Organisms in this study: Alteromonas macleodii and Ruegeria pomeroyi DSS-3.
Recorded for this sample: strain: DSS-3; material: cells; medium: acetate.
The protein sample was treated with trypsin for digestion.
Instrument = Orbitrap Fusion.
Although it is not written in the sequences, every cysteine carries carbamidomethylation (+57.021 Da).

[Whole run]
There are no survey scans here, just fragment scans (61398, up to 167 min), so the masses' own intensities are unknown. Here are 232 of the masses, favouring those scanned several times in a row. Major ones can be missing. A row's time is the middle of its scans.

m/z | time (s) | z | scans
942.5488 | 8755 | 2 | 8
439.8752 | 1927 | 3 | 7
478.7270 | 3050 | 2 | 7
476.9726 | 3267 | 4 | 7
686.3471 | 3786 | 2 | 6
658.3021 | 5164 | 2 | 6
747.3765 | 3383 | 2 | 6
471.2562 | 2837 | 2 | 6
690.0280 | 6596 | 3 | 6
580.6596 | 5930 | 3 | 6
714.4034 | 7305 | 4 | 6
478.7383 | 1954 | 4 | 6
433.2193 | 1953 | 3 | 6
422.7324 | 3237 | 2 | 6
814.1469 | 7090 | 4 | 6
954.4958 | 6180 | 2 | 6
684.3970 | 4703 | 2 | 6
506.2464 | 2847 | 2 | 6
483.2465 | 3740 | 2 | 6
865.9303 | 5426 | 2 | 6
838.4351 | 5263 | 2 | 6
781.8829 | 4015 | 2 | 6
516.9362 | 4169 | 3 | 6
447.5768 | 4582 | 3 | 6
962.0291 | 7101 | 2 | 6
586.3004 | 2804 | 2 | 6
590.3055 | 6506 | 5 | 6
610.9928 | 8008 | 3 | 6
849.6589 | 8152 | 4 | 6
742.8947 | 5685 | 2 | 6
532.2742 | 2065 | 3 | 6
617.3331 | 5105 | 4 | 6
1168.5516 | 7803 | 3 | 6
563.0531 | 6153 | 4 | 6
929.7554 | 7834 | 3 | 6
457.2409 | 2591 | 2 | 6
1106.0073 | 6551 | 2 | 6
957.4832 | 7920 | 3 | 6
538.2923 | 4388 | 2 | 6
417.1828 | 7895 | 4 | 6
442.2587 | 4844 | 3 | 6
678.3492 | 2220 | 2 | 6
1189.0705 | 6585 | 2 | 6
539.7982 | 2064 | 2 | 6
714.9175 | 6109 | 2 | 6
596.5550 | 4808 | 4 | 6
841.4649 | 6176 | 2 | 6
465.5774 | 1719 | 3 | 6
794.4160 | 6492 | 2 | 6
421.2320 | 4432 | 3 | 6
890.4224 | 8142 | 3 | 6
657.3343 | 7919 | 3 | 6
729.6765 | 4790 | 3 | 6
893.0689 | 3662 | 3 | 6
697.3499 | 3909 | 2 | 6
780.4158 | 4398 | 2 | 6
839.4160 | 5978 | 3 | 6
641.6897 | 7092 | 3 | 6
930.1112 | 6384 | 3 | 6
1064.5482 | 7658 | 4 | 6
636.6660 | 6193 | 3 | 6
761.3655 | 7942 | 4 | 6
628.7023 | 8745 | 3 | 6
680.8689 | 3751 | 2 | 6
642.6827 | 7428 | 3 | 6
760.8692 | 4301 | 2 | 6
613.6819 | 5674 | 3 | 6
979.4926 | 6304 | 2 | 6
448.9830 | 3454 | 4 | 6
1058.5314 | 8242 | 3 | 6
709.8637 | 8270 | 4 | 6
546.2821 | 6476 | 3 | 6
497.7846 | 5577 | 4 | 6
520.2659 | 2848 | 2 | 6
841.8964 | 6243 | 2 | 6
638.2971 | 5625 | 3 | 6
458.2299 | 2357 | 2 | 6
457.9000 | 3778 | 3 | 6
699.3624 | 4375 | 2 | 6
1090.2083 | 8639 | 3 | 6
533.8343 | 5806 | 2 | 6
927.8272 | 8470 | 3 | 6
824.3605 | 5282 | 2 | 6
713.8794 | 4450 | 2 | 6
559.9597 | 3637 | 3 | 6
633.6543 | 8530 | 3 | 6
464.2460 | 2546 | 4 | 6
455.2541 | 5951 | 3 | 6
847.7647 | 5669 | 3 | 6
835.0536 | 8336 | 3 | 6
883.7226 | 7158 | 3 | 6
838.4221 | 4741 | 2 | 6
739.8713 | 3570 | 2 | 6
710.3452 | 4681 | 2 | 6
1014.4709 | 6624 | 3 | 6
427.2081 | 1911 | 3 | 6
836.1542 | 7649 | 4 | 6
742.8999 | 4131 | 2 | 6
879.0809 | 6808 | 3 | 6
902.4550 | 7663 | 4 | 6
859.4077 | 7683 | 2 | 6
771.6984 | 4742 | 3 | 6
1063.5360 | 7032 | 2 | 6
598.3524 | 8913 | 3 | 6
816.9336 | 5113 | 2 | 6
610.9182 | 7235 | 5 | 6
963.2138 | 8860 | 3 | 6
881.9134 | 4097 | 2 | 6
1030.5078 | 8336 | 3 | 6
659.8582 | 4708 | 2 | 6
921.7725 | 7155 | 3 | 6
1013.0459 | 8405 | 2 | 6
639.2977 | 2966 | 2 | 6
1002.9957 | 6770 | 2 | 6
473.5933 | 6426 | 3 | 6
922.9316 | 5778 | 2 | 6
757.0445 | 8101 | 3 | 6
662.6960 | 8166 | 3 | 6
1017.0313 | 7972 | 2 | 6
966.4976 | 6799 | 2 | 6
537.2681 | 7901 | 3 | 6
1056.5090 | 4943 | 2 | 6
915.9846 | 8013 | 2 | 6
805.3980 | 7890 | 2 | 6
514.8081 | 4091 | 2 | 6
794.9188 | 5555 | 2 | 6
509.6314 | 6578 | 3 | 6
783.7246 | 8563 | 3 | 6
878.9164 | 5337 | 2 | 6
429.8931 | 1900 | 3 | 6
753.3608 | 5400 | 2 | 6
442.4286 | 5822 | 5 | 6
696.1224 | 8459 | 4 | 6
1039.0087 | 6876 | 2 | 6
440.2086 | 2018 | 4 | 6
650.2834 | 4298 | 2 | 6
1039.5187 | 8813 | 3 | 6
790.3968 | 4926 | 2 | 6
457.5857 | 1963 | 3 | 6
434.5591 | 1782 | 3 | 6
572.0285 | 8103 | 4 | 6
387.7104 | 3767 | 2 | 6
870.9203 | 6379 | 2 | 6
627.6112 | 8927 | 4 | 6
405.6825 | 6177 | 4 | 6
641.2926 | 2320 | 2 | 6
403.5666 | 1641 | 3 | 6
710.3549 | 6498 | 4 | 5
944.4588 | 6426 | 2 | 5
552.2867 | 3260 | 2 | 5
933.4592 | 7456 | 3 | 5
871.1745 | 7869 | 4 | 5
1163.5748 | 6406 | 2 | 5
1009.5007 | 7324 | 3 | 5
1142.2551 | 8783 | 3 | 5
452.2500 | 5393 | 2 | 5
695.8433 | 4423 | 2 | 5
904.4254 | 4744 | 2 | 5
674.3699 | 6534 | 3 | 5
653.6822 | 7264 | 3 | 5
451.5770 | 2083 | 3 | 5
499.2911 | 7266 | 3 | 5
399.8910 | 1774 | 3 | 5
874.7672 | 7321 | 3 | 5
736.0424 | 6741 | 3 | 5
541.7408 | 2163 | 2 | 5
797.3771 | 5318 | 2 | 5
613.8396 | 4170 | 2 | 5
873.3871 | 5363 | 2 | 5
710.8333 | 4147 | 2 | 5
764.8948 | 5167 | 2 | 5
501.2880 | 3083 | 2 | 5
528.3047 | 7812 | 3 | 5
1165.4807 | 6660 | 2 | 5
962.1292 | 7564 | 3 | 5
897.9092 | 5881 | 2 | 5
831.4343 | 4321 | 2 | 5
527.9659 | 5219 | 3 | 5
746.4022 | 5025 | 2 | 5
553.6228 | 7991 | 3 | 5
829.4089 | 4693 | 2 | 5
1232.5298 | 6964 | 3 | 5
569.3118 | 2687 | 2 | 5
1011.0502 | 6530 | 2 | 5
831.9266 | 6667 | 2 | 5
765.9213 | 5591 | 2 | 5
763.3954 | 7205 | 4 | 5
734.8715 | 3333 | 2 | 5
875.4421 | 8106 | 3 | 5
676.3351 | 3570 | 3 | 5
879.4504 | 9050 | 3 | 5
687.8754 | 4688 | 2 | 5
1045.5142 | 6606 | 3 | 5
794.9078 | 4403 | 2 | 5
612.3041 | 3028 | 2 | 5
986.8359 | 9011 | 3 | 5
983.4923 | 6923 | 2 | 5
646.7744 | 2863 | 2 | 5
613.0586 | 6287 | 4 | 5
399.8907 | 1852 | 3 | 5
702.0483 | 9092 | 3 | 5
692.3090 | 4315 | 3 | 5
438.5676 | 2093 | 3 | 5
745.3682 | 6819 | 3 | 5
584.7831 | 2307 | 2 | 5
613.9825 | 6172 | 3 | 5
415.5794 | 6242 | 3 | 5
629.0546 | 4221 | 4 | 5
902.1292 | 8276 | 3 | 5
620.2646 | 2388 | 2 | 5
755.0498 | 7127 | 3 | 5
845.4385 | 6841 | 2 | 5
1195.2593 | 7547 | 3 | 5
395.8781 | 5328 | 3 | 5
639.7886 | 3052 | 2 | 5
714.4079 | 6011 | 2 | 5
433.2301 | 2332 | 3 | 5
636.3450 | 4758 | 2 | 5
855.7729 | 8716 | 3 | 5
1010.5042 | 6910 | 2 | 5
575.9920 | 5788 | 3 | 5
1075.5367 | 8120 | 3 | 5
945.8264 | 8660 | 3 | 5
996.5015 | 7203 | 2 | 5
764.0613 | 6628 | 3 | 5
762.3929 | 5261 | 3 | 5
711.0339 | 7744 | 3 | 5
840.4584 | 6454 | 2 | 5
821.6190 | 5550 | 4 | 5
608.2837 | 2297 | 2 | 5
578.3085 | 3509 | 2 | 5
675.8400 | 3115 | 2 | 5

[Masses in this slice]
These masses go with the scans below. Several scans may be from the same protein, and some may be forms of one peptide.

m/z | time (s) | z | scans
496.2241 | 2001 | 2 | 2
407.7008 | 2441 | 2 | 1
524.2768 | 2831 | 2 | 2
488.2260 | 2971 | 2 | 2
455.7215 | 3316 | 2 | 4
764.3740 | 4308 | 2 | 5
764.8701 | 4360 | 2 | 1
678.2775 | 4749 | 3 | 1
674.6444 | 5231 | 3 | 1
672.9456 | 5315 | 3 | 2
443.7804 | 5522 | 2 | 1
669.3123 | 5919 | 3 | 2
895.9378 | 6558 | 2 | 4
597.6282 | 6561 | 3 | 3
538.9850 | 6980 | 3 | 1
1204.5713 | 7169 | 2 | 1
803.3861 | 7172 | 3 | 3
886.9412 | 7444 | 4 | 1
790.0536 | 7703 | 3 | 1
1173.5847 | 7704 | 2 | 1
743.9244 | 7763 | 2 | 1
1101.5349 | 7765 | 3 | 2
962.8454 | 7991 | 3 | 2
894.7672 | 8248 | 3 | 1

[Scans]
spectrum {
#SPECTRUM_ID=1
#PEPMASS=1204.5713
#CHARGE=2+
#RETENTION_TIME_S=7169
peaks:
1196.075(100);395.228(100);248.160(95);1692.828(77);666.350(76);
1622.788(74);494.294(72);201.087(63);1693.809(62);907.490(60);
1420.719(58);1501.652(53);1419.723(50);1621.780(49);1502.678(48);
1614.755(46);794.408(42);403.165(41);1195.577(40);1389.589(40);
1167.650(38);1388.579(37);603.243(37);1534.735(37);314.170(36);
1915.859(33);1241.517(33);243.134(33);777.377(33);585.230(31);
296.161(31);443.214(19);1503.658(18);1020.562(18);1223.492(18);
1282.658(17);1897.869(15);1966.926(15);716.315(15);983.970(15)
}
Assignments: 248.160 is y2 +TK, 395.228 is y3 +F, 494.294 is y4 +V, 666.350 is y6 +GD, 794.408 is y7 +Q, 907.490 is y8 +L, 1020.562 is y9 +L, 1167.650 is y10 +F, 1282.658 is y11 +D, 1419.723 is y12 +H, 1534.735 is y13 +D, 1621.780 is y14 +S, 1692.828 is y15 +A, 201.087 is b2 +EA, 314.170 is b3 +L, 443.214 is b4 +E, 603.243 is b5 +C, 716.315 is b6 +L, 1241.517 is b11, 1388.579 is b12 +F, 1501.652 is b13 +L, 1614.755 is b14 +L, 777.377 is y7-NH3, 296.161 is b3-H2O, 585.230 is b5-H2O, 1223.492 is b11-H2O, 1195.577 is parent-H2O(2+), 1196.075 is parent-NH3(2+), 243.134 is int LE, 403.165 is int LEC, 1389.589 is b12 isotope, 1420.719 is y12 isotope, 1622.788 is y14 isotope
Best candidate: EALECLASDHDFLLQGDVFTK
Chance of being right: 99%
From: Glutamine synthetase (glnA, Q5LR37)

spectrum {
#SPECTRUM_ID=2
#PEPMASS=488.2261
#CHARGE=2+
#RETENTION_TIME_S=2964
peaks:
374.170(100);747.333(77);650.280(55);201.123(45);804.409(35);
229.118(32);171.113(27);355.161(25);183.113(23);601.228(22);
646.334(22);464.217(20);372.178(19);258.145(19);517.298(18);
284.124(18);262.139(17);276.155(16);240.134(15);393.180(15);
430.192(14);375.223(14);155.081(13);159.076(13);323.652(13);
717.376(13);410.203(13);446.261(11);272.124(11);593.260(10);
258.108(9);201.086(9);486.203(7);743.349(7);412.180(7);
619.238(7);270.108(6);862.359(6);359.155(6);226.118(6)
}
Assignments: 262.139 is y2 +DK, 393.180 is y3 +M, 464.217 is y4 +A, 593.260 is y5 +E, 650.280 is y6 +G, 747.333 is y7 +P, 374.170 is y7(2+), 862.359 is y8 +D, 229.118 is b2 +ID, 201.123 is a2, 155.081 is int PG, 201.086 is int EA, 258.108 is int GEA, 270.108 is int DPG, 284.124 is int PGE, 355.161 is int PGEA, 486.203 is int PGEAM, 601.228 is int PGEAMD
Best candidate: IDPGEAMDK
Chance of being right: 99%
From: Glutamine synthetase (glnA, Q5LR37)
Probably mixed in: GLSAEAAVEK (2+), giving 171.113 is b2, 258.145 is b3, 276.155 is y2, 375.223 is y3, 446.261 is y4, 517.298 is y5, 717.376 is y7, 804.409 is y8

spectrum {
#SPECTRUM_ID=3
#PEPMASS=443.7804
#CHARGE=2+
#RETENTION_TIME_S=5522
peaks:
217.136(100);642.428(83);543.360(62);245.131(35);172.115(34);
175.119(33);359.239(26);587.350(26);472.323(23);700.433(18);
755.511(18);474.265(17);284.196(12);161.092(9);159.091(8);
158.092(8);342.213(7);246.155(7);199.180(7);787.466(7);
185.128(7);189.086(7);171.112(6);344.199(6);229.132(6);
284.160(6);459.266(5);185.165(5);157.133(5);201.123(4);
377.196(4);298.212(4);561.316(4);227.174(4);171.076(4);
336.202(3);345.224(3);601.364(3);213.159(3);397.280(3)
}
Assignments: 175.119 is y1 +R, 246.155 is y2 +A, 359.239 is y3 +I, 472.323 is y4 +L, 543.360 is y5 +A, 642.428 is y6 +V, 755.511 is y7 +L, 245.131 is b2 +ML, 344.199 is b3 +V, 158.092 is y1-NH3, 229.132 is y2-NH3, 342.213 is y3-NH3, 217.136 is a2, 157.133 is int AL-CO, 171.112 is int VA, 185.128 is int AL, 185.165 is int LV-CO, 199.180 is int LI-CO, 213.159 is int LV, 227.174 is int LI, 284.196 is int LVA, 298.212 is int ALI, 397.280 is int LVAL
Best candidate: MLVALIAR
Chance of being right: 99%
From: YCII-related domain protein (SPO3856, Q5LLR5)
Probably mixed in: TSLLDAIR (2+), giving 189.086 is b2, 474.265 is y4, 587.350 is y5, 700.433 is y6, 787.466 is y7

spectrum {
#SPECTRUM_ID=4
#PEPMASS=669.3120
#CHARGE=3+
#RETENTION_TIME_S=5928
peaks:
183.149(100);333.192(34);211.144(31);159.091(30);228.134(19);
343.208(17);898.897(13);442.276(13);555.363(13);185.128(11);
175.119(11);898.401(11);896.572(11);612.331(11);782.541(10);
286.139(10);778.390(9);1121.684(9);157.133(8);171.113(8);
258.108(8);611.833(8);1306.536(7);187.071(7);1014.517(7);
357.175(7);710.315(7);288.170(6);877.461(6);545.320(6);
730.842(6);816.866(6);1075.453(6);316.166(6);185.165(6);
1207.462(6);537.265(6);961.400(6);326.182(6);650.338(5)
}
Assignments: 333.192 is y2 +WK, 778.390 is y6, 877.461 is y7 +V, 1014.517 is y8 +H, 730.842 is y13(2+), 816.866 is y15(2+) +GD, 898.401 is y16(2+) +Y, 211.144 is b2 +PI, 316.166 is y2-NH3, 183.149 is a2, 159.091 is imm(W), 898.897 is y16(2+) isotope
Best candidate: PIYGDNGSGMHVNMSIWK
Chance of being right: 90%
From: Glutamine synthetase (glnA, Q5LR37)

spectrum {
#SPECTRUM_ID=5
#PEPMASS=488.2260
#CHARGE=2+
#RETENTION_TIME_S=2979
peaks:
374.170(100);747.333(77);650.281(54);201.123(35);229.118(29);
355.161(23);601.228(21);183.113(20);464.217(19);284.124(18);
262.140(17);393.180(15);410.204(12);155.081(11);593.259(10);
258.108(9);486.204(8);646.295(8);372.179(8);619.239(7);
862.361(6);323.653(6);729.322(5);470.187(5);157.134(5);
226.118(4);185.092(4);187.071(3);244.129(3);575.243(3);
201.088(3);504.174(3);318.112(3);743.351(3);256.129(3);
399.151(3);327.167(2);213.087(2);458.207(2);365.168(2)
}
The same precursor as scan 2 and at about the same time. The peaks in common include that scan's y2, y3, y4, y5, y6, y7, y7(2+) and y8.
Assignments: 262.140 is y2 +DK, 393.180 is y3 +M, 464.217 is y4 +A, 593.259 is y5 +E, 650.281 is y6 +G, 747.333 is y7 +P, 374.170 is y7(2+), 862.361 is y8 +D, 229.118 is b2 +ID, 244.129 is y2-H2O, 575.243 is y5-H2O, 729.322 is y7-H2O, 365.168 is y7-H2O(2+), 201.123 is a2, 155.081 is int PG, 185.092 is int DP-CO, 187.071 is int GE, 201.088 is int EA, 213.087 is int DP, 258.108 is int GEA, 284.124 is int PGE, 318.112 is int AMD, 355.161 is int PGEA, 399.151 is int DPGE, 486.204 is int PGEAM, 601.228 is int PGEAMD
Best candidate: IDPGEAMDK
Chance of being right: 99%
From: Glutamine synthetase (glnA, Q5LR37)

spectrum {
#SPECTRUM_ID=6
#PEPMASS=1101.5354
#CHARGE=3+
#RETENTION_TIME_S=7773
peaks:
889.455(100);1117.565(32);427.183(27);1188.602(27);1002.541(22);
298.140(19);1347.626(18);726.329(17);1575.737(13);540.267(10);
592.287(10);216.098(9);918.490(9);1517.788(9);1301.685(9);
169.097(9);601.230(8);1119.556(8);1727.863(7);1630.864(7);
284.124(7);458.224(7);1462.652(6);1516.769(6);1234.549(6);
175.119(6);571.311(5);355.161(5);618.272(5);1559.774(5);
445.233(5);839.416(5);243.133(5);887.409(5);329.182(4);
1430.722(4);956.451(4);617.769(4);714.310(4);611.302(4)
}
Assignments: 175.119 is y1 +R, 592.287 is y5, 889.455 is y8 +PTV, 445.233 is y8(2+), 1002.541 is y9 +I, 1117.565 is y10 +D, 1188.602 is y11 +A, 1301.685 is y12 +L, 1430.722 is y13 +E, 1559.774 is y14 +E, 1727.863 is y16 +PA, 714.310 is b7, 1347.626 is b12, 1462.652 is b13 +D, 1575.737 is b14 +L, 169.097 is int PA, 243.133 is int EL, 284.124 is int PGE, 298.140 is int PAE, 355.161 is int PGEA, 427.183 is int PAEE, 540.267 is int PAEEL, 601.230 is int PGEAMD, 611.302 is int PAEELA
Best candidate: IDPGEAMDKNLYDLPAEELADIPTVCGSLR
Chance of being right: 90%
From: Glutamine synthetase (glnA, Q5LR37)

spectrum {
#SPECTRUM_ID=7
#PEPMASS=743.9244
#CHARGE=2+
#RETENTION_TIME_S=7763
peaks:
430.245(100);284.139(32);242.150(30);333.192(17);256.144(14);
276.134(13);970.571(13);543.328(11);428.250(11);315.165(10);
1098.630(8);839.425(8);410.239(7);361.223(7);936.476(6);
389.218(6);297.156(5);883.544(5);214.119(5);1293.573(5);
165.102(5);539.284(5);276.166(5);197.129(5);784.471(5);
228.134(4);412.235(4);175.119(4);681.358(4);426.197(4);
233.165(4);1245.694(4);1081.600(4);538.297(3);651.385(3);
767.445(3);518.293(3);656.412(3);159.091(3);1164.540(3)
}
Assignments: 333.192 is y2 +WK, 430.245 is y3 +P, 543.328 is y4 +I, 656.412 is y5 +L, 784.471 is y6 +Q, 883.544 is y7 +V, 970.571 is y8 +S, 1098.630 is y9 +Q, 1245.694 is y10 +F, 242.150 is b3 +AGL, 389.218 is b4 +F, 412.235 is y3-H2O, 767.445 is y6-NH3, 1081.600 is y9-NH3, 361.223 is a4, 228.134 is int VQ, 256.144 is int PW-CO, 276.134 is int FQ, 284.139 is int PW, 297.156 is int QSV-H2O, 315.165 is int QSV, 428.250 is int SVQL, 159.091 is imm(W)
Best candidate: AGLFQSVQLIPWK
Chance of being right: 99%
From: YCII-related domain protein (SPO3856, Q5LLR5)

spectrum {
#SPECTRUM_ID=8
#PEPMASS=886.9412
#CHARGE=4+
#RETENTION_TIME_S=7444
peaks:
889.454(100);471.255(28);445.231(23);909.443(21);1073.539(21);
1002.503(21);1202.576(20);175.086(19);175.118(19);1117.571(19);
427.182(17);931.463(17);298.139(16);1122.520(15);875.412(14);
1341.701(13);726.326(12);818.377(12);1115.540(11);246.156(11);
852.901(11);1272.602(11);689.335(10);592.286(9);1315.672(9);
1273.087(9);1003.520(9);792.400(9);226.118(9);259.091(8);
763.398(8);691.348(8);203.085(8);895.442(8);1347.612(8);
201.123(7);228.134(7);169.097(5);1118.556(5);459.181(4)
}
Compared with scan 6, the neutral mass is about 242.15 Da heavier. Shared peaks include that scan's y1, y5, y8, y8(2+) and y10.
Assignments: 175.118 is y1 +R, 592.286 is y5, 691.348 is y6 +V, 792.400 is y7 +T, 889.454 is y8 +P, 445.231 is y8(2+), 1117.571 is y10 +DI, 471.255 is b4, 852.901 is b15(2+), 909.443 is b16(2+) +L, 1122.520 is b20(2+), 226.118 is b2-NH3, 169.097 is int PA, 201.123 is int TV, 203.085 is int AM, 228.134 is int NL, 259.091 is int EE, 298.139 is int PAE, 427.182 is int PAEE
Best candidate: NKIDPGEAMDKNLYDLPAEELADIPTVCGSLR
Chance of being right: 90%
From: Glutamine synthetase (glnA, Q5LR37)
Probably mixed in: SNQELEAAIEAAWDAR (2+), giving 246.156 is y2, 459.181 is b4, 689.335 is y6, 818.377 is y7, 931.463 is y8, 1002.503 is y9, 1073.539 is y10, 1202.576 is y11

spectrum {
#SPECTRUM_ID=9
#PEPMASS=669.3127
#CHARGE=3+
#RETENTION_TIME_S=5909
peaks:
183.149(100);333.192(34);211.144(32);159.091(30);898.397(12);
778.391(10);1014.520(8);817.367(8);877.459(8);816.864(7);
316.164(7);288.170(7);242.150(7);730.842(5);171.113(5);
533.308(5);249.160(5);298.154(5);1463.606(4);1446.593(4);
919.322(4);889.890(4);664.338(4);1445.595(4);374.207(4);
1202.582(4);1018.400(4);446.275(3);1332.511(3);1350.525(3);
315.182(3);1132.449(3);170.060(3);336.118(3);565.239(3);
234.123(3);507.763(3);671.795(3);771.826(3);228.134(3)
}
The same precursor as scan 4 and at about the same time. Shared peaks include that scan's b2, y2, y6, y7, y8, y13(2+), y15(2+) and y16(2+).
Assignments: 333.192 is y2 +WK, 446.275 is y3 +I, 533.308 is y4 +S, 778.391 is y6 +NM, 877.459 is y7 +V, 1014.520 is y8 +H, 507.763 is y8(2+), 1202.582 is y10 +GM, 730.842 is y13(2+) +NGS, 816.864 is y15(2+) +GD, 898.397 is y16(2+) +Y, 211.144 is b2 +PI, 374.207 is b3 +Y, 565.239 is b11(2+), 671.795 is b13(2+) +VN, 315.182 is y2-H2O, 316.164 is y2-NH3, 889.890 is y16-NH3(2+), 771.826 is b15-H2O(2+), 183.149 is a2, 336.118 is int YGD, 159.091 is imm(W), 817.367 is y15(2+) isotope
Best candidate: PIYGDNGSGMHVNMSIWK
Chance of being right: 99%
From: Glutamine synthetase (glnA, Q5LR37)

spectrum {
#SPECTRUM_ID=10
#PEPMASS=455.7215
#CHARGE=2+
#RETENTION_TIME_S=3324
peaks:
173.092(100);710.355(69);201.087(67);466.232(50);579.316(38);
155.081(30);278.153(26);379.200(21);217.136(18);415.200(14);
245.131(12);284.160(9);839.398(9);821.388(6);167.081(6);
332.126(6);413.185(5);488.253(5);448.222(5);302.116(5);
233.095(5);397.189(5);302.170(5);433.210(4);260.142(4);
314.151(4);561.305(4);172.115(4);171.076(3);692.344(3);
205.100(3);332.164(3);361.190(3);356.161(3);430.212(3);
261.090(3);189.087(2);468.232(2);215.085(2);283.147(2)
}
Assignments: 278.153 is y2 +MK, 379.200 is y3 +T, 466.232 is y4 +S, 579.316 is y5 +L, 710.355 is y6 +M, 839.398 is y7 +E, 201.087 is b2 +AE, 332.126 is b3 +M, 260.142 is y2-H2O, 361.190 is y3-H2O, 448.222 is y4-H2O, 561.305 is y5-H2O, 692.344 is y6-H2O, 821.388 is y7-H2O, 173.092 is a2, 171.076 is int ST-H2O, 189.087 is int ST, 205.100 is int TM-CO, 215.085 is int TM-H2O, 217.136 is int ML-CO, 233.095 is int TM, 245.131 is int ML, 261.090 is int EM, 284.160 is int LST-H2O, 302.170 is int LST, 314.151 is int MLS-H2O, 332.164 is int MLS, 433.210 is int MLST
Best candidate: AEMLSTMK
Chance of being right: 99%
From: Glutamine synthetase (glnA, Q5LR37)

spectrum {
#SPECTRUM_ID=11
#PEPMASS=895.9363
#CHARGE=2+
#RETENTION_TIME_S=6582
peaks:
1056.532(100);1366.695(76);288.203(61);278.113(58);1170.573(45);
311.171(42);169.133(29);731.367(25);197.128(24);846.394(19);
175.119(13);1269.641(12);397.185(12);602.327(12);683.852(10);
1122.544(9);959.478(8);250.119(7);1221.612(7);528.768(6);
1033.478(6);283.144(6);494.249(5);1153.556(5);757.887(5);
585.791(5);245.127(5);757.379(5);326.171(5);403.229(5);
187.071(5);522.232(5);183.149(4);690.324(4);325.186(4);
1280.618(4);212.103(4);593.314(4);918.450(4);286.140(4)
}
Assignments: 175.119 is y1 +R, 288.203 is y2 +L, 403.229 is y3 +D, 602.327 is y5 +AQ, 731.367 is y6 +E, 846.394 is y7 +D, 959.478 is y8 +I, 1056.532 is y9 +P, 528.768 is y9(2+), 1170.573 is y10 +N, 585.791 is y10(2+), 1269.641 is y11 +V, 1366.695 is y12 +P, 683.852 is y12(2+), 757.379 is y13(2+) +F, 278.113 is b3 +GGY, 522.232 is b5 +FP, 1153.556 is y10-NH3, 250.119 is a3, 169.133 is int PV-CO, 197.128 is int PV, 212.103 is int NP, 245.127 is int FP, 311.171 is int PVN, 325.186 is int NPI, 326.171 is int PID, 757.887 is y13(2+) isotope
Best candidate: GGYFPVNPIDEAQDLR
Chance of being right: 99%
From: Glutamine synthetase (glnA, Q5LR37)

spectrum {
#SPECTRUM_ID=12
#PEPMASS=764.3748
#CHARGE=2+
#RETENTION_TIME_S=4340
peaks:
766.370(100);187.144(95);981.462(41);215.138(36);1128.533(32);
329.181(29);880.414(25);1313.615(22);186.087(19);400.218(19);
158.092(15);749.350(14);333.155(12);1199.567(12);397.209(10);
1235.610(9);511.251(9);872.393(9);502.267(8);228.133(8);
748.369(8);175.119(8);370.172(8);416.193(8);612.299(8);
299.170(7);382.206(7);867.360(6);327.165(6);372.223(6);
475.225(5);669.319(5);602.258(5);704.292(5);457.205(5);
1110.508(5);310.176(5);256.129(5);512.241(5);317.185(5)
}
Assignments: 310.176 is y2 +YK, 397.209 is y3 +S, 511.251 is y4 +N, 612.299 is y5 +T, 669.319 is y6 +G, 766.370 is y7 +P, 880.414 is y8 +N, 981.462 is y9 +T, 1128.533 is y10 +F, 1199.567 is y11 +A, 1313.615 is y12 +N, 215.138 is b2 +TL, 329.181 is b3 +N, 400.218 is b4 +A, 749.350 is y7-NH3, 382.206 is b4-H2O, 187.144 is a2, 372.223 is a4, 158.092 is int NA-CO, 186.087 is int NA, 228.133 is int LN, 256.129 is int PGT, 299.170 is int LNA, 333.155 is int NAF, 370.172 is int TNPG, 457.205 is int PGTNS
Best candidate: TLNAFTNPGTNSYK
Chance of being right: 99%
From: Glutamine synthetase (glnA, Q5LR37)

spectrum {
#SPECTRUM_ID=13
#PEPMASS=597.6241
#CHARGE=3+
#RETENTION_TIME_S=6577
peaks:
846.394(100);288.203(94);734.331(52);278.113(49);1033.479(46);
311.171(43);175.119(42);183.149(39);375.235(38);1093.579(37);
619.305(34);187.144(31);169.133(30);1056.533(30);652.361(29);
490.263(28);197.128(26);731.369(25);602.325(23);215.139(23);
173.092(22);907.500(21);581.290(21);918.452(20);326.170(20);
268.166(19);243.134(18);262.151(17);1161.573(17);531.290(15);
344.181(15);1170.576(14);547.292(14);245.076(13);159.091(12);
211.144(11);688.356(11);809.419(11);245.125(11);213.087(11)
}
Same neutral mass as scan 11, in a different charge state and at about the same time. The peaks in common include that scan's b3, y1, y2, y5, y6, y7, y9 and y10.
Assignments: 175.119 is y1 +R, 288.203 is y2 +L, 531.290 is y4 +QD, 602.325 is y5 +A, 731.369 is y6 +E, 846.394 is y7 +D, 1056.533 is y9 +PI, 1170.576 is y10 +N, 278.113 is b3 +GGY, 311.171 is int PVN, 326.170 is int PID
Best candidate: GGYFPVNPIDEAQDLR
Chance of being right: 90%
From: Glutamine synthetase (glnA, Q5LR37)
Probably mixed in: ATLETLKDALDEDISR (3+), giving 173.092 is b2, 262.151 is y2, 375.235 is y3, 490.263 is y4, 619.305 is y5, 734.331 is y6, 918.452 is y8, 1033.479 is y9, 1161.573 is y10

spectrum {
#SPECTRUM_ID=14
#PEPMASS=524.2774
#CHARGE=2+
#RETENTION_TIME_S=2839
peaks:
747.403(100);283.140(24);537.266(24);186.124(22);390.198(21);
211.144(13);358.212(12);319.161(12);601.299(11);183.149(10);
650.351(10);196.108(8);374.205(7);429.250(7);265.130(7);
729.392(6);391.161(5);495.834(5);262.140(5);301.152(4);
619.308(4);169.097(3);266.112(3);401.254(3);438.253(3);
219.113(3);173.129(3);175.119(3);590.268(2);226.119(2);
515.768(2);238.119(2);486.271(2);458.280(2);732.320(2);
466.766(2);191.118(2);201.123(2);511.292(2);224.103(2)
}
Assignments: 262.140 is y2 +DK, 319.161 is y3 +G, 390.198 is y4 +A, 537.266 is y5 +F, 650.351 is y6 +L, 747.403 is y7 +P, 374.205 is y7(2+), 438.253 is y8(2+) +K, 466.766 is y9(2+) +G, 301.152 is b3 +DGK, 511.292 is b5 +PL, 729.392 is b7 +FA, 429.250 is y8-H2O(2+), 283.140 is b3-H2O, 515.768 is parent-NH3(2+), 183.149 is int PL-CO, 186.124 is int GK, 191.118 is int FA-CO, 211.144 is int PL, 219.113 is int FA, 358.212 is int PLF, 391.161 is int FAGD, 486.271 is int PLFAG, 601.299 is int PLFAGD
Best candidate: DGKPLFAGDK
Chance of being right: 99%
From: Glutamine synthetase (glnA, Q5LR37)

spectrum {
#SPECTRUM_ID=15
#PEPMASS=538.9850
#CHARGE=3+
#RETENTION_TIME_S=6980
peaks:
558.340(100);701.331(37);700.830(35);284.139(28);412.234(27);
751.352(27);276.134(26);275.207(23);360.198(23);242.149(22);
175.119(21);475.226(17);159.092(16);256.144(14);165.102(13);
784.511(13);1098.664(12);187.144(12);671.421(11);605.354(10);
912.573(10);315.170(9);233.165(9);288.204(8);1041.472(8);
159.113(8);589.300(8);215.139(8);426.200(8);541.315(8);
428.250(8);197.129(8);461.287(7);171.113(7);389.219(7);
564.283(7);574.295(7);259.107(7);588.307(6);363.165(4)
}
Against scan 7, this peptide measures about 128.10 Da heavier. Recurring here: that scan's b3 and b4. Shifted by that mass: that scan's y2 to 461.287 (y3 here), y3 to 558.340 (y4 here), y4 to 671.421 (y5 here), y5 to 784.511 (y6 here), y6 to 912.573 (y7 here).
Assignments: 275.207 is y2 +KK, 461.287 is y3 +W, 558.340 is y4 +P, 671.421 is y5 +I, 784.511 is y6 +L, 912.573 is y7 +Q, 1098.664 is y9 +SV, 242.149 is b3 +AGL, 389.219 is b4 +F, 541.315 is y4-NH3, 605.354 is y10-NH3(2+), 363.165 is int FQS, 412.234 is int PWK, 428.250 is int SVQL, 159.092 is imm(W)
Best candidate: AGLFQSVQLIPWKK
Chance of being right: 99%
From: YCII-related domain protein (SPO3856, Q5LLR5)

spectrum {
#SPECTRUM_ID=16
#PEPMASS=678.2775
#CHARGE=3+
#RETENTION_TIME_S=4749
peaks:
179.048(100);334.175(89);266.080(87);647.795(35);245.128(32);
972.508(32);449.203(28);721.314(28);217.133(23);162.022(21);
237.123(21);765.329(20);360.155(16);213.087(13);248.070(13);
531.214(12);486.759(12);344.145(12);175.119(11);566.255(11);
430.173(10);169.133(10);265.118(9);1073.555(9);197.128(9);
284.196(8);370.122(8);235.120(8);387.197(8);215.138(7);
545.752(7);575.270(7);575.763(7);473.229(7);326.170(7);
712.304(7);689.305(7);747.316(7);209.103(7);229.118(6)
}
Assignments: 179.048 is y1 +C, 266.080 is y2 +S, 430.173 is b3 +YEH, 531.214 is b4 +T, 765.329 is b6 +PH, 545.752 is b9(2+) +PVE, 647.795 is b11(2+) +FG, 721.314 is b12(2+) +M[+15.9949], 248.070 is y2-H2O, 747.316 is b6-H2O, 712.304 is b12-H2O(2+), 265.118 is a2, 169.133 is int PV-CO, 197.128 is int PV, 229.118 is int VE, 235.120 is int PH, 326.170 is int PVE, 473.229 is int HTPH
Best candidate: YEHTPHPVEFGM[+15.9949]YYSC
Chance of being right: 99%
From: Glutamine synthetase (glnA, Q5LR37)

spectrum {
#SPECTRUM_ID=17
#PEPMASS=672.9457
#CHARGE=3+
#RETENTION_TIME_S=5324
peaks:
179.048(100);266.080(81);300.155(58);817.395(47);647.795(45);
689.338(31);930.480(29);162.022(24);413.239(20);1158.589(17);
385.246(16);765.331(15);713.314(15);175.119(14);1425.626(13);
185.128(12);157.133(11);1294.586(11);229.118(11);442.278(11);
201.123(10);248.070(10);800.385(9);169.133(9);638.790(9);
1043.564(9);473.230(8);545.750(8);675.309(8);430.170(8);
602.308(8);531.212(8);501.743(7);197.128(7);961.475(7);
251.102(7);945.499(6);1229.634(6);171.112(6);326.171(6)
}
Against scan 16, this peptide measures about 16.00 Da lighter. Shared peaks include scan 16's b3, b6, b9(2+), b11(2+), y1 and y2. Moved by the same mass, divided by the ion's charge: scan 16's b12(2+) to 713.314.
Assignments: 179.048 is y1 +C, 266.080 is y2 +S, 430.170 is b3 +YEH, 765.331 is b6 +TPH, 545.750 is b9(2+) +PVE, 1294.586 is b11 +FG, 647.795 is b11(2+), 1425.626 is b12 +M, 713.314 is b12(2+), 248.070 is y2-H2O, 638.790 is b11-H2O(2+), 169.133 is int PV-CO, 197.128 is int PV, 201.123 is int VE-CO, 229.118 is int VE, 251.102 is int YS, 326.171 is int PVE
Best candidate: YEHTPHPVEFGMYYSC
Chance of being right: 99%
From: Glutamine synthetase (glnA, Q5LR37)

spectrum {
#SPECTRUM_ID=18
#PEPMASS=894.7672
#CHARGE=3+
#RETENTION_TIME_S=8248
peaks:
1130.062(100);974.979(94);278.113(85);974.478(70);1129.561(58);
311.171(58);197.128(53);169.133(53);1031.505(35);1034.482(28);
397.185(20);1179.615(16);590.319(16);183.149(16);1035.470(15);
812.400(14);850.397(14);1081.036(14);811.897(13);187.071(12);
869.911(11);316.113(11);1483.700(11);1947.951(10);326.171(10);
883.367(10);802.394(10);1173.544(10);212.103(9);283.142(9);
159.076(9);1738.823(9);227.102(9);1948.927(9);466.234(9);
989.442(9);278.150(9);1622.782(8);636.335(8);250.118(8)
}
Relative to scan 11, this peptide measures about 891.42 Da heavier. The peaks in common include scan 11's b3. Moved by the same mass, divided by the ion's charge: scan 11's y2 to 1179.615 (y10 here), y6 to 1622.782 (y14 here), y9 to 1947.951 (y17 here), y9(2+) to 974.478 (y17(2+) here), y10(2+) to 1031.505 (y18(2+) here).
Assignments: 278.150 is y2 +MK, 466.234 is y4 +ST, 1179.615 is y10, 590.319 is y10(2+), 1622.782 is y14, 811.897 is y14(2+), 1947.951 is y17 +PID, 974.478 is y17(2+), 1031.505 is y18(2+) +N, 1081.036 is y19(2+) +V, 1129.561 is y20(2+) +P, 802.394 is y21(3+) +F, 278.113 is b3 +GGY, 250.118 is a3, 311.171 is int PVN, 316.113 is int DEA, 326.171 is int PID, 636.335 is int PVNPID, 812.400 is y14(2+) isotope, 974.979 is y17(2+) isotope, 1130.062 is y20(2+) isotope
Best candidate: GGYFPVNPIDEAQDLRAEMLSTMK
Chance of being right: 90%
From: Glutamine synthetase (glnA, Q5LR37)

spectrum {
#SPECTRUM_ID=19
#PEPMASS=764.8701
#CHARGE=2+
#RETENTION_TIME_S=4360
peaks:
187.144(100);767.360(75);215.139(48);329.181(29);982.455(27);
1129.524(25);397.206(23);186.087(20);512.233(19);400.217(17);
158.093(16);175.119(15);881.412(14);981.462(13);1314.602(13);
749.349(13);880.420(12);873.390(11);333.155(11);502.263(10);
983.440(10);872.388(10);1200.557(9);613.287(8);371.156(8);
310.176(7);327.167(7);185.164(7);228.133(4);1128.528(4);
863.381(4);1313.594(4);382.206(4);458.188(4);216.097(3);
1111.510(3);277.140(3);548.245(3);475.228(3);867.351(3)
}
Against scan 12, the neutral mass is about 0.99 Da heavier. Recurring here: that scan's b2, b3, b4, y2 and y3. Shifted by that mass: that scan's y4 to 512.233, y5 to 613.287, y7 to 767.360, y8 to 881.412, y9 to 982.455.
Assignments: 310.176 is y2 +YK, 397.206 is y3 +S, 512.233 is y4 +N[+0.9840], 613.287 is y5 +T, 767.360 is y7 +PG, 881.412 is y8 +N, 982.455 is y9 +T, 1129.524 is y10 +F, 1200.557 is y11 +A, 1314.602 is y12 +N, 215.139 is b2 +TL, 329.181 is b3 +N, 400.217 is b4 +A, 749.349 is y7-H2O, 863.381 is y8-H2O, 1111.510 is y10-H2O, 382.206 is b4-H2O, 187.144 is a2, 158.093 is int NA-CO, 186.087 is int NA, 216.097 is int TN, 228.133 is int LN, 333.155 is int NAF, 371.156 is int PGTN[+0.9840], 458.188 is int PGTN[+0.9840]S
Best candidate: TLNAFTNPGTN[+0.9840]SYK
Chance of being right: 99%
From: Glutamine synthetase (glnA, Q5LR37)

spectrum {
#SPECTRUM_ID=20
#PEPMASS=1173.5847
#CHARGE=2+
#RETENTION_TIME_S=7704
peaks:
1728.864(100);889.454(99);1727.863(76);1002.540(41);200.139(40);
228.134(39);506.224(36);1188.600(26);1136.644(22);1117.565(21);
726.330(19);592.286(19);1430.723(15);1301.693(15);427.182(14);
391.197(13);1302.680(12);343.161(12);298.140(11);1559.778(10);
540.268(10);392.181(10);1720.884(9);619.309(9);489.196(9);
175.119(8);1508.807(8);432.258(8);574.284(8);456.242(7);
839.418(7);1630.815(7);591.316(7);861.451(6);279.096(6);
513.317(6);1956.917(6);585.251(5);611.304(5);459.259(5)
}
Against scan 6, the neutral mass is about 956.43 Da lighter. Recurring here: that scan's y8, y9, y10, y11, y12, y13, y14 and y16. Moved by the same mass: scan 6's b12 to 391.197 (b3 here), b13 to 506.224 (b4 here), b14 to 619.309 (b5 here).
Assignments: 175.119 is y1 +R, 432.258 is y4 +GSL, 592.286 is y5 +C, 889.454 is y8 +PTV, 1002.540 is y9 +I, 1117.565 is y10 +D, 1188.600 is y11 +A, 1301.693 is y12 +L, 1430.723 is y13 +E, 1559.778 is y14 +E, 1630.815 is y15 +A, 1727.863 is y16 +P, 228.134 is b2 +NL, 391.197 is b3 +Y, 506.224 is b4 +D, 619.309 is b5 +L, 574.284 is y5-H2O, 489.196 is b4-NH3, 200.139 is a2, 591.316 is a5, 279.096 is int YD, 298.140 is int PAE, 392.181 is int LYD, 427.182 is int PAEE, 540.268 is int PAEEL, 611.304 is int PAEELA, 1728.864 is y16 isotope
Best candidate: NLYDLPAEELADIPTVCGSLR
Chance of being right: 99%
From: Glutamine synthetase (glnA, Q5LR37)
Probably mixed in: WVDPEPDGSLDPQAVLDAIGPR (2+), giving 513.317 is y5, 1136.644 is y11, 1508.807 is y15, 1720.884 is y17

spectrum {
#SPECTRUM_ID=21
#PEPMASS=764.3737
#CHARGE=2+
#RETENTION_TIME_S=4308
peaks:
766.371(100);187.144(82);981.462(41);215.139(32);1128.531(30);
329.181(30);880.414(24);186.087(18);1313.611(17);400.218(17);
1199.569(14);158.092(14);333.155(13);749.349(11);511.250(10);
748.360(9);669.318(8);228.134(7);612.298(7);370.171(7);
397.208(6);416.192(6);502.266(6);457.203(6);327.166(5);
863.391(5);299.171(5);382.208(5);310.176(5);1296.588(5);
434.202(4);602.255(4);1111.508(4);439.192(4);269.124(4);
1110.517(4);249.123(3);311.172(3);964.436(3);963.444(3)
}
Same precursor as scan 12. Recurring here: that scan's y5, y6, y7, y8, y9, y10, y11 and y12.
Assignments: 310.176 is y2 +YK, 397.208 is y3 +S, 511.250 is y4 +N, 612.298 is y5 +T, 669.318 is y6 +G, 766.371 is y7 +P, 880.414 is y8 +N, 981.462 is y9 +T, 1128.531 is y10 +F, 1199.569 is y11 +A, 1313.611 is y12 +N, 215.139 is b2 +TL, 329.181 is b3 +N, 400.218 is b4 +A, 748.360 is y7-H2O, 749.349 is y7-NH3, 863.391 is y8-NH3, 963.444 is y9-H2O, 964.436 is y9-NH3, 1110.517 is y10-H2O, 1111.508 is y10-NH3, 1296.588 is y12-NH3, 311.172 is b3-H2O, 382.208 is b4-H2O, 187.144 is a2, 158.092 is int NA-CO, 186.087 is int NA, 228.134 is int LN, 249.123 is int FT, 269.124 is int NPG, 299.171 is int LNA, 333.155 is int NAF, 370.171 is int TNPG, 434.202 is int NAFT, 457.203 is int PGTNS
Best candidate: TLNAFTNPGTNSYK
Chance of being right: 99%
From: Glutamine synthetase (glnA, Q5LR37)

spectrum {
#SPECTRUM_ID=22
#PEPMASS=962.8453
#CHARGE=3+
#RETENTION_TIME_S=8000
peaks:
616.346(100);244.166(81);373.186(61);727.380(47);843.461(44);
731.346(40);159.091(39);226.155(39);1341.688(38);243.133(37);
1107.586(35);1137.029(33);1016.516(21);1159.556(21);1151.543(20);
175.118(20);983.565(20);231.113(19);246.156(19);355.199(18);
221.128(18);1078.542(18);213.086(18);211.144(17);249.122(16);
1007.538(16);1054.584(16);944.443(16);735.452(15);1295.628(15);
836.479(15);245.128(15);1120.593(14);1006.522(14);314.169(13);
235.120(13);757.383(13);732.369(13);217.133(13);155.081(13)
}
Assignments: none made
Best candidate: not identified

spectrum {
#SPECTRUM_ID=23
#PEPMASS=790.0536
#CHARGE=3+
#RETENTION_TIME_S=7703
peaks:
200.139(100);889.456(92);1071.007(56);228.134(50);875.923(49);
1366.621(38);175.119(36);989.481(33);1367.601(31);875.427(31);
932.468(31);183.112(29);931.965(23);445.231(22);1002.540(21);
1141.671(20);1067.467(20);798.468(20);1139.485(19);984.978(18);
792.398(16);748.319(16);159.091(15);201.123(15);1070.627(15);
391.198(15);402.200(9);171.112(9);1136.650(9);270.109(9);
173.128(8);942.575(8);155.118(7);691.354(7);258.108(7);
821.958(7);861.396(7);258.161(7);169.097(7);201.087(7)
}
Compared with scan 20, this peptide measures about 21.98 Da heavier. Shared peaks include scan 20's b2, b3, y1, y8 and y9.
Assignments: 175.119 is y1 +R, 691.354 is y6, 792.398 is y7 +T, 889.456 is y8 +P, 445.231 is y8(2+), 1002.540 is y9 +I, 875.427 is y16(2+), 931.965 is y17(2+) +L, 989.481 is y18(2+) +D, 1071.007 is y19(2+) +Y, 228.134 is b2 +NL, 391.198 is b3 +Y, 1067.467 is b9, 1366.621 is b12 +LAD, 200.139 is a2, 169.097 is int PA, 173.128 is int TV-CO, 183.112 is int TV-H2O, 201.087 is int AE, 201.123 is int TV, 875.923 is y16(2+) isotope, 932.468 is y17(2+) isotope
Best candidate: NLYDLPAEELADIPTVCGSLR, carrying a sodium ion in place of a proton (+21.982 Da) at an undetermined site
Chance of being right: 90%
From: Glutamine synthetase (glnA, Q5LR37)

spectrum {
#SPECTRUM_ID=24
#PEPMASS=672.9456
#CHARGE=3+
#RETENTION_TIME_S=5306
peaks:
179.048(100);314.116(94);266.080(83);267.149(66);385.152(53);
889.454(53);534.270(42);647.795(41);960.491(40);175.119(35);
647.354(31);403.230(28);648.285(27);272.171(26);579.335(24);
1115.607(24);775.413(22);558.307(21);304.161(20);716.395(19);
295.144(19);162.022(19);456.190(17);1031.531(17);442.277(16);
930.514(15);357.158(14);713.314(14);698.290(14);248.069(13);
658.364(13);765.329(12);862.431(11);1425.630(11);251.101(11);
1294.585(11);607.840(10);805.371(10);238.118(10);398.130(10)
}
Same precursor as scan 17 and at about the same time. The peaks in common include that scan's b6, b11, b11(2+), b12, b12(2+), y1 and y2.
Assignments: 179.048 is y1 +C, 266.080 is y2 +S, 765.329 is b6, 1294.585 is b11, 647.795 is b11(2+), 1425.630 is b12 +M, 713.314 is b12(2+), 248.069 is y2-H2O
Best candidate: YEHTPHPVEFGMYYSC
Chance of being right: 90%
From: Glutamine synthetase (glnA, Q5LR37)

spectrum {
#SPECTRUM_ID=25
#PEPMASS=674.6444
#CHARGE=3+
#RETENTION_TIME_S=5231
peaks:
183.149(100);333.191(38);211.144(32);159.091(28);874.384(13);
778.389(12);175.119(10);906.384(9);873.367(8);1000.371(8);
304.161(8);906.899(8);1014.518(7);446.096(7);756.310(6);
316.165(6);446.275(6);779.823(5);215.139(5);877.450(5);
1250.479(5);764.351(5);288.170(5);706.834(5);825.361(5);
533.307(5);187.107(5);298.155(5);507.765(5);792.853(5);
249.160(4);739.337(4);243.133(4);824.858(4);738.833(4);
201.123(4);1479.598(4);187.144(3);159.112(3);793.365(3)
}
Compared with scan 9, this peptide measures about 16.00 Da heavier. Recurring here: scan 9's b2, y2, y3, y4, y6, y7, y8 and y8(2+). Shifted by that mass, divided by the ion's charge: scan 9's y13(2+) to 738.833, y15(2+) to 824.858, y16(2+) to 906.384.
Assignments: 333.191 is y2 +WK, 446.275 is y3 +I, 533.307 is y4 +S, 778.389 is y6 +NM, 877.450 is y7 +V, 1014.518 is y8 +H, 507.765 is y8(2+), 738.833 is y13(2+), 824.858 is y15(2+) +GD, 906.384 is y16(2+) +Y, 211.144 is b2 +PI, 316.165 is y2-NH3, 706.834 is y13-CH4SO(2+), 779.823 is b15-H2O(2+), 183.149 is a2, 201.123 is int SI, 159.091 is imm(W), 739.337 is y13(2+) isotope, 825.361 is y15(2+) isotope
Best candidate: PIYGDNGSGM[+15.9949]HVNMSIWK
Chance of being right: 99%
From: Glutamine synthetase (glnA, Q5LR37)

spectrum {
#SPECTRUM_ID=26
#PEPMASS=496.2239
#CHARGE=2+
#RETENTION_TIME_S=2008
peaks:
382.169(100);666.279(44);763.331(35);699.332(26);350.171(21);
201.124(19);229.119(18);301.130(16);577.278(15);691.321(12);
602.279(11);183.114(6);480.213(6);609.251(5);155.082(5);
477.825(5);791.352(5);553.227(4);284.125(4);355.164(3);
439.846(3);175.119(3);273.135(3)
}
Compared with scan 2, the neutral mass is about 16.00 Da heavier. Recurring here: scan 2's b2. Moved by the same mass, divided by the ion's charge: that scan's y4 to 480.213, y5 to 609.251, y6 to 666.279, y7 to 763.331, y7(2+) to 382.169.
Assignments: 480.213 is y4, 609.251 is y5 +E, 666.279 is y6 +G, 763.331 is y7 +P, 382.169 is y7(2+), 229.119 is b2 +ID, 602.279 is y6-CH4SO, 699.332 is y7-CH4SO, 350.171 is y7-CH4SO(2+), 201.124 is a2, 155.082 is int PG, 284.125 is int PGE, 355.164 is int PGEA
Best candidate: IDPGEAM[+15.9949]DK
Chance of being right: 99%
From: Glutamine synthetase (glnA, Q5LR37)

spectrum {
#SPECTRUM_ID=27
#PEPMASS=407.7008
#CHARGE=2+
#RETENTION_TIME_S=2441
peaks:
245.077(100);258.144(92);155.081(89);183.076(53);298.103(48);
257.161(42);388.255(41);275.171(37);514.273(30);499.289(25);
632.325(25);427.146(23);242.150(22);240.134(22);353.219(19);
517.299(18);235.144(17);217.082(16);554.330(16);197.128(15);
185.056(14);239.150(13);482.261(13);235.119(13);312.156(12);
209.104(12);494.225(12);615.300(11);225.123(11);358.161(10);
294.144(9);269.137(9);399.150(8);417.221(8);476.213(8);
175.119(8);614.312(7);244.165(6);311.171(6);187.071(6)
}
Assignments: 275.171 is y2 +QK, 388.255 is y3 +I, 517.299 is y4 +E, 632.325 is y5 +D, 183.076 is b2 +[-17.0265]-QA, 298.103 is b3 +D, 427.146 is b4 +E, 257.161 is y2-H2O, 258.144 is y2-NH3, 499.289 is y4-H2O, 614.312 is y5-H2O, 615.300 is y5-NH3, 155.081 is a2, 399.150 is a4, 187.071 is int AD, 217.082 is int DE-CO, 242.150 is int IQ, 245.077 is int DE, 358.161 is int DEI
Best candidate: [-17.0265]-QADEIQK
Chance of being right: 99%
From: Glutamine synthetase (glnA, Q5LR37)

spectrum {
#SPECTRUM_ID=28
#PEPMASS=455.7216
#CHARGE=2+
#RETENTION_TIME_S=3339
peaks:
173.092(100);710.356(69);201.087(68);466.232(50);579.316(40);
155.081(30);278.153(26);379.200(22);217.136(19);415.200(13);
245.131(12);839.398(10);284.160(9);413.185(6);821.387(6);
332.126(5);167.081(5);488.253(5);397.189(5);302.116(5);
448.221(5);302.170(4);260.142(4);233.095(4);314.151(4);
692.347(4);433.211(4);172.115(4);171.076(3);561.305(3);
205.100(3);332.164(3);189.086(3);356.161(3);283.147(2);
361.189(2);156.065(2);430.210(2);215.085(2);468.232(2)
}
Same precursor as scan 10 and at about the same time. Shared peaks include scan 10's b2, b3, y2, y3, y4, y5, y6 and y7.
Assignments: 278.153 is y2 +MK, 379.200 is y3 +T, 466.232 is y4 +S, 579.316 is y5 +L, 710.356 is y6 +M, 839.398 is y7 +E, 201.087 is b2 +AE, 332.126 is b3 +M, 260.142 is y2-H2O, 361.189 is y3-H2O, 448.221 is y4-H2O, 561.305 is y5-H2O, 692.347 is y6-H2O, 821.387 is y7-H2O, 173.092 is a2, 171.076 is int ST-H2O, 189.086 is int ST, 205.100 is int TM-CO, 215.085 is int TM-H2O, 217.136 is int ML-CO, 233.095 is int TM, 245.131 is int ML, 284.160 is int LST-H2O, 302.170 is int LST, 314.151 is int MLS-H2O, 332.164 is int MLS, 433.211 is int MLST
Best candidate: AEMLSTMK
Chance of being right: 99%
From: Glutamine synthetase (glnA, Q5LR37)

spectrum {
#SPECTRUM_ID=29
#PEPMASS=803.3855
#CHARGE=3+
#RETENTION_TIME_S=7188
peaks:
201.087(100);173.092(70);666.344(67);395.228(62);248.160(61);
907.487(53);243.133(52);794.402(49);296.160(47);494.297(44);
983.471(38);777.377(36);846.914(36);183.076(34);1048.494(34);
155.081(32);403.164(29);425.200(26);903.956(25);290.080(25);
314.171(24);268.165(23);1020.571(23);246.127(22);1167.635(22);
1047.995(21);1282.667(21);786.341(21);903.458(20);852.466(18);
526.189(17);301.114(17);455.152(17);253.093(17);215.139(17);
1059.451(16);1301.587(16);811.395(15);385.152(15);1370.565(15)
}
Same neutral mass as scan 1, in a different charge state and at about the same time. Shared peaks include scan 1's y3, y4, y6, y7, y8, y9, y10 and y11.
Assignments: 248.160 is y2 +TK, 395.228 is y3 +F, 494.297 is y4 +V, 666.344 is y6 +GD, 794.402 is y7 +Q, 907.487 is y8 +L, 1020.571 is y9 +L, 1167.635 is y10 +F, 1282.667 is y11 +D, 811.395 is y14(2+) +SDH, 846.914 is y15(2+) +A, 903.458 is y16(2+) +L, 983.471 is y17(2+) +C, 1047.995 is y18(2+) +E, 201.087 is b2 +EA, 314.171 is b3 +L, 777.377 is y7-NH3, 183.076 is b2-H2O, 296.160 is b3-H2O, 425.200 is b4-H2O, 1370.565 is b12-H2O, 173.092 is a2, 215.139 is int LE-CO, 243.133 is int LE, 253.093 is int DH, 290.080 is int EC, 301.114 is int QGD, 385.152 is int LEC-H2O, 403.164 is int LEC, 455.152 is int SDHD, 903.956 is y16(2+) isotope, 1048.494 is y18(2+) isotope
Best candidate: EALECLASDHDFLLQGDVFTK
Chance of being right: 99%
From: Glutamine synthetase (glnA, Q5LR37)

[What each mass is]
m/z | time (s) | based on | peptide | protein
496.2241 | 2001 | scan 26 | IDPGEAM[+15.9949]DK | glnA
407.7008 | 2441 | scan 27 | [-17.0265]-QADEIQK | glnA
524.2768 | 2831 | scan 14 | DGKPLFAGDK | glnA
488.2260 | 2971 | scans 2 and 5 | IDPGEAMDK | glnA
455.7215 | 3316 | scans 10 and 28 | AEMLSTMK | glnA
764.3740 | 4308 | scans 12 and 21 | TLNAFTNPGTNSYK | glnA
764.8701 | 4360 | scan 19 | TLNAFTNPGTN[+0.9840]SYK | glnA
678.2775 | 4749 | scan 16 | YEHTPHPVEFGM[+15.9949]YYSC | glnA
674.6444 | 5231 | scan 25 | PIYGDNGSGM[+15.9949]HVNMSIWK | glnA
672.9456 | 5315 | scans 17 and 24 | YEHTPHPVEFGMYYSC | glnA
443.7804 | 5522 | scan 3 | MLVALIAR | YCII-related domain protein (Q5LLR5)
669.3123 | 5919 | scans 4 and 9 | PIYGDNGSGMHVNMSIWK | glnA
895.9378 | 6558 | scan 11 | GGYFPVNPIDEAQDLR | glnA
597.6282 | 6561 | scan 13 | GGYFPVNPIDEAQDLR | glnA
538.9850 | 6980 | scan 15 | AGLFQSVQLIPWKK | YCII-related domain protein (Q5LLR5)
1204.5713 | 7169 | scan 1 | EALECLASDHDFLLQGDVFTK | glnA
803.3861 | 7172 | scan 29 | EALECLASDHDFLLQGDVFTK | glnA
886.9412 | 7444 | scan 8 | NKIDPGEAMDKNLYDLPAEELADIPTVCGSLR | glnA
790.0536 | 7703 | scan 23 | NLYDLPAEELADIPTVCGSLR, carrying a sodium ion in place of a proton (+21.982 Da) at an undetermined site | glnA
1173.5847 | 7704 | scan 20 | NLYDLPAEELADIPTVCGSLR | glnA
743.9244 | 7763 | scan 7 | AGLFQSVQLIPWK | YCII-related domain protein (Q5LLR5)
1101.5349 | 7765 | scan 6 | IDPGEAMDKNLYDLPAEELADIPTVCGSLR | glnA
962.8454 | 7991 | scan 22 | unknown | -
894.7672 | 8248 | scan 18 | GGYFPVNPIDEAQDLRAEMLSTMK | glnA

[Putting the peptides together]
- Scans 1, 2, 4, 5, 6, 8, 9, 10, 11, 12, 13, 14, 16, 17, 18, 19, 20, 21, 23, 24, 25, 26, 27, 28 and 29: 13 peptides of Glutamine synthetase (glnA, Q5LR37). These scans cover residues 178-201, 231-237, 259-286, 307-320, 384-436 and 453-468 of its 468 residues.
- Scans 3, 7 and 15: 3 peptides of YCII-related domain protein (SPO3856, Q5LLR5). These scans cover residues 1-8 and 73-86 of its 89 residues.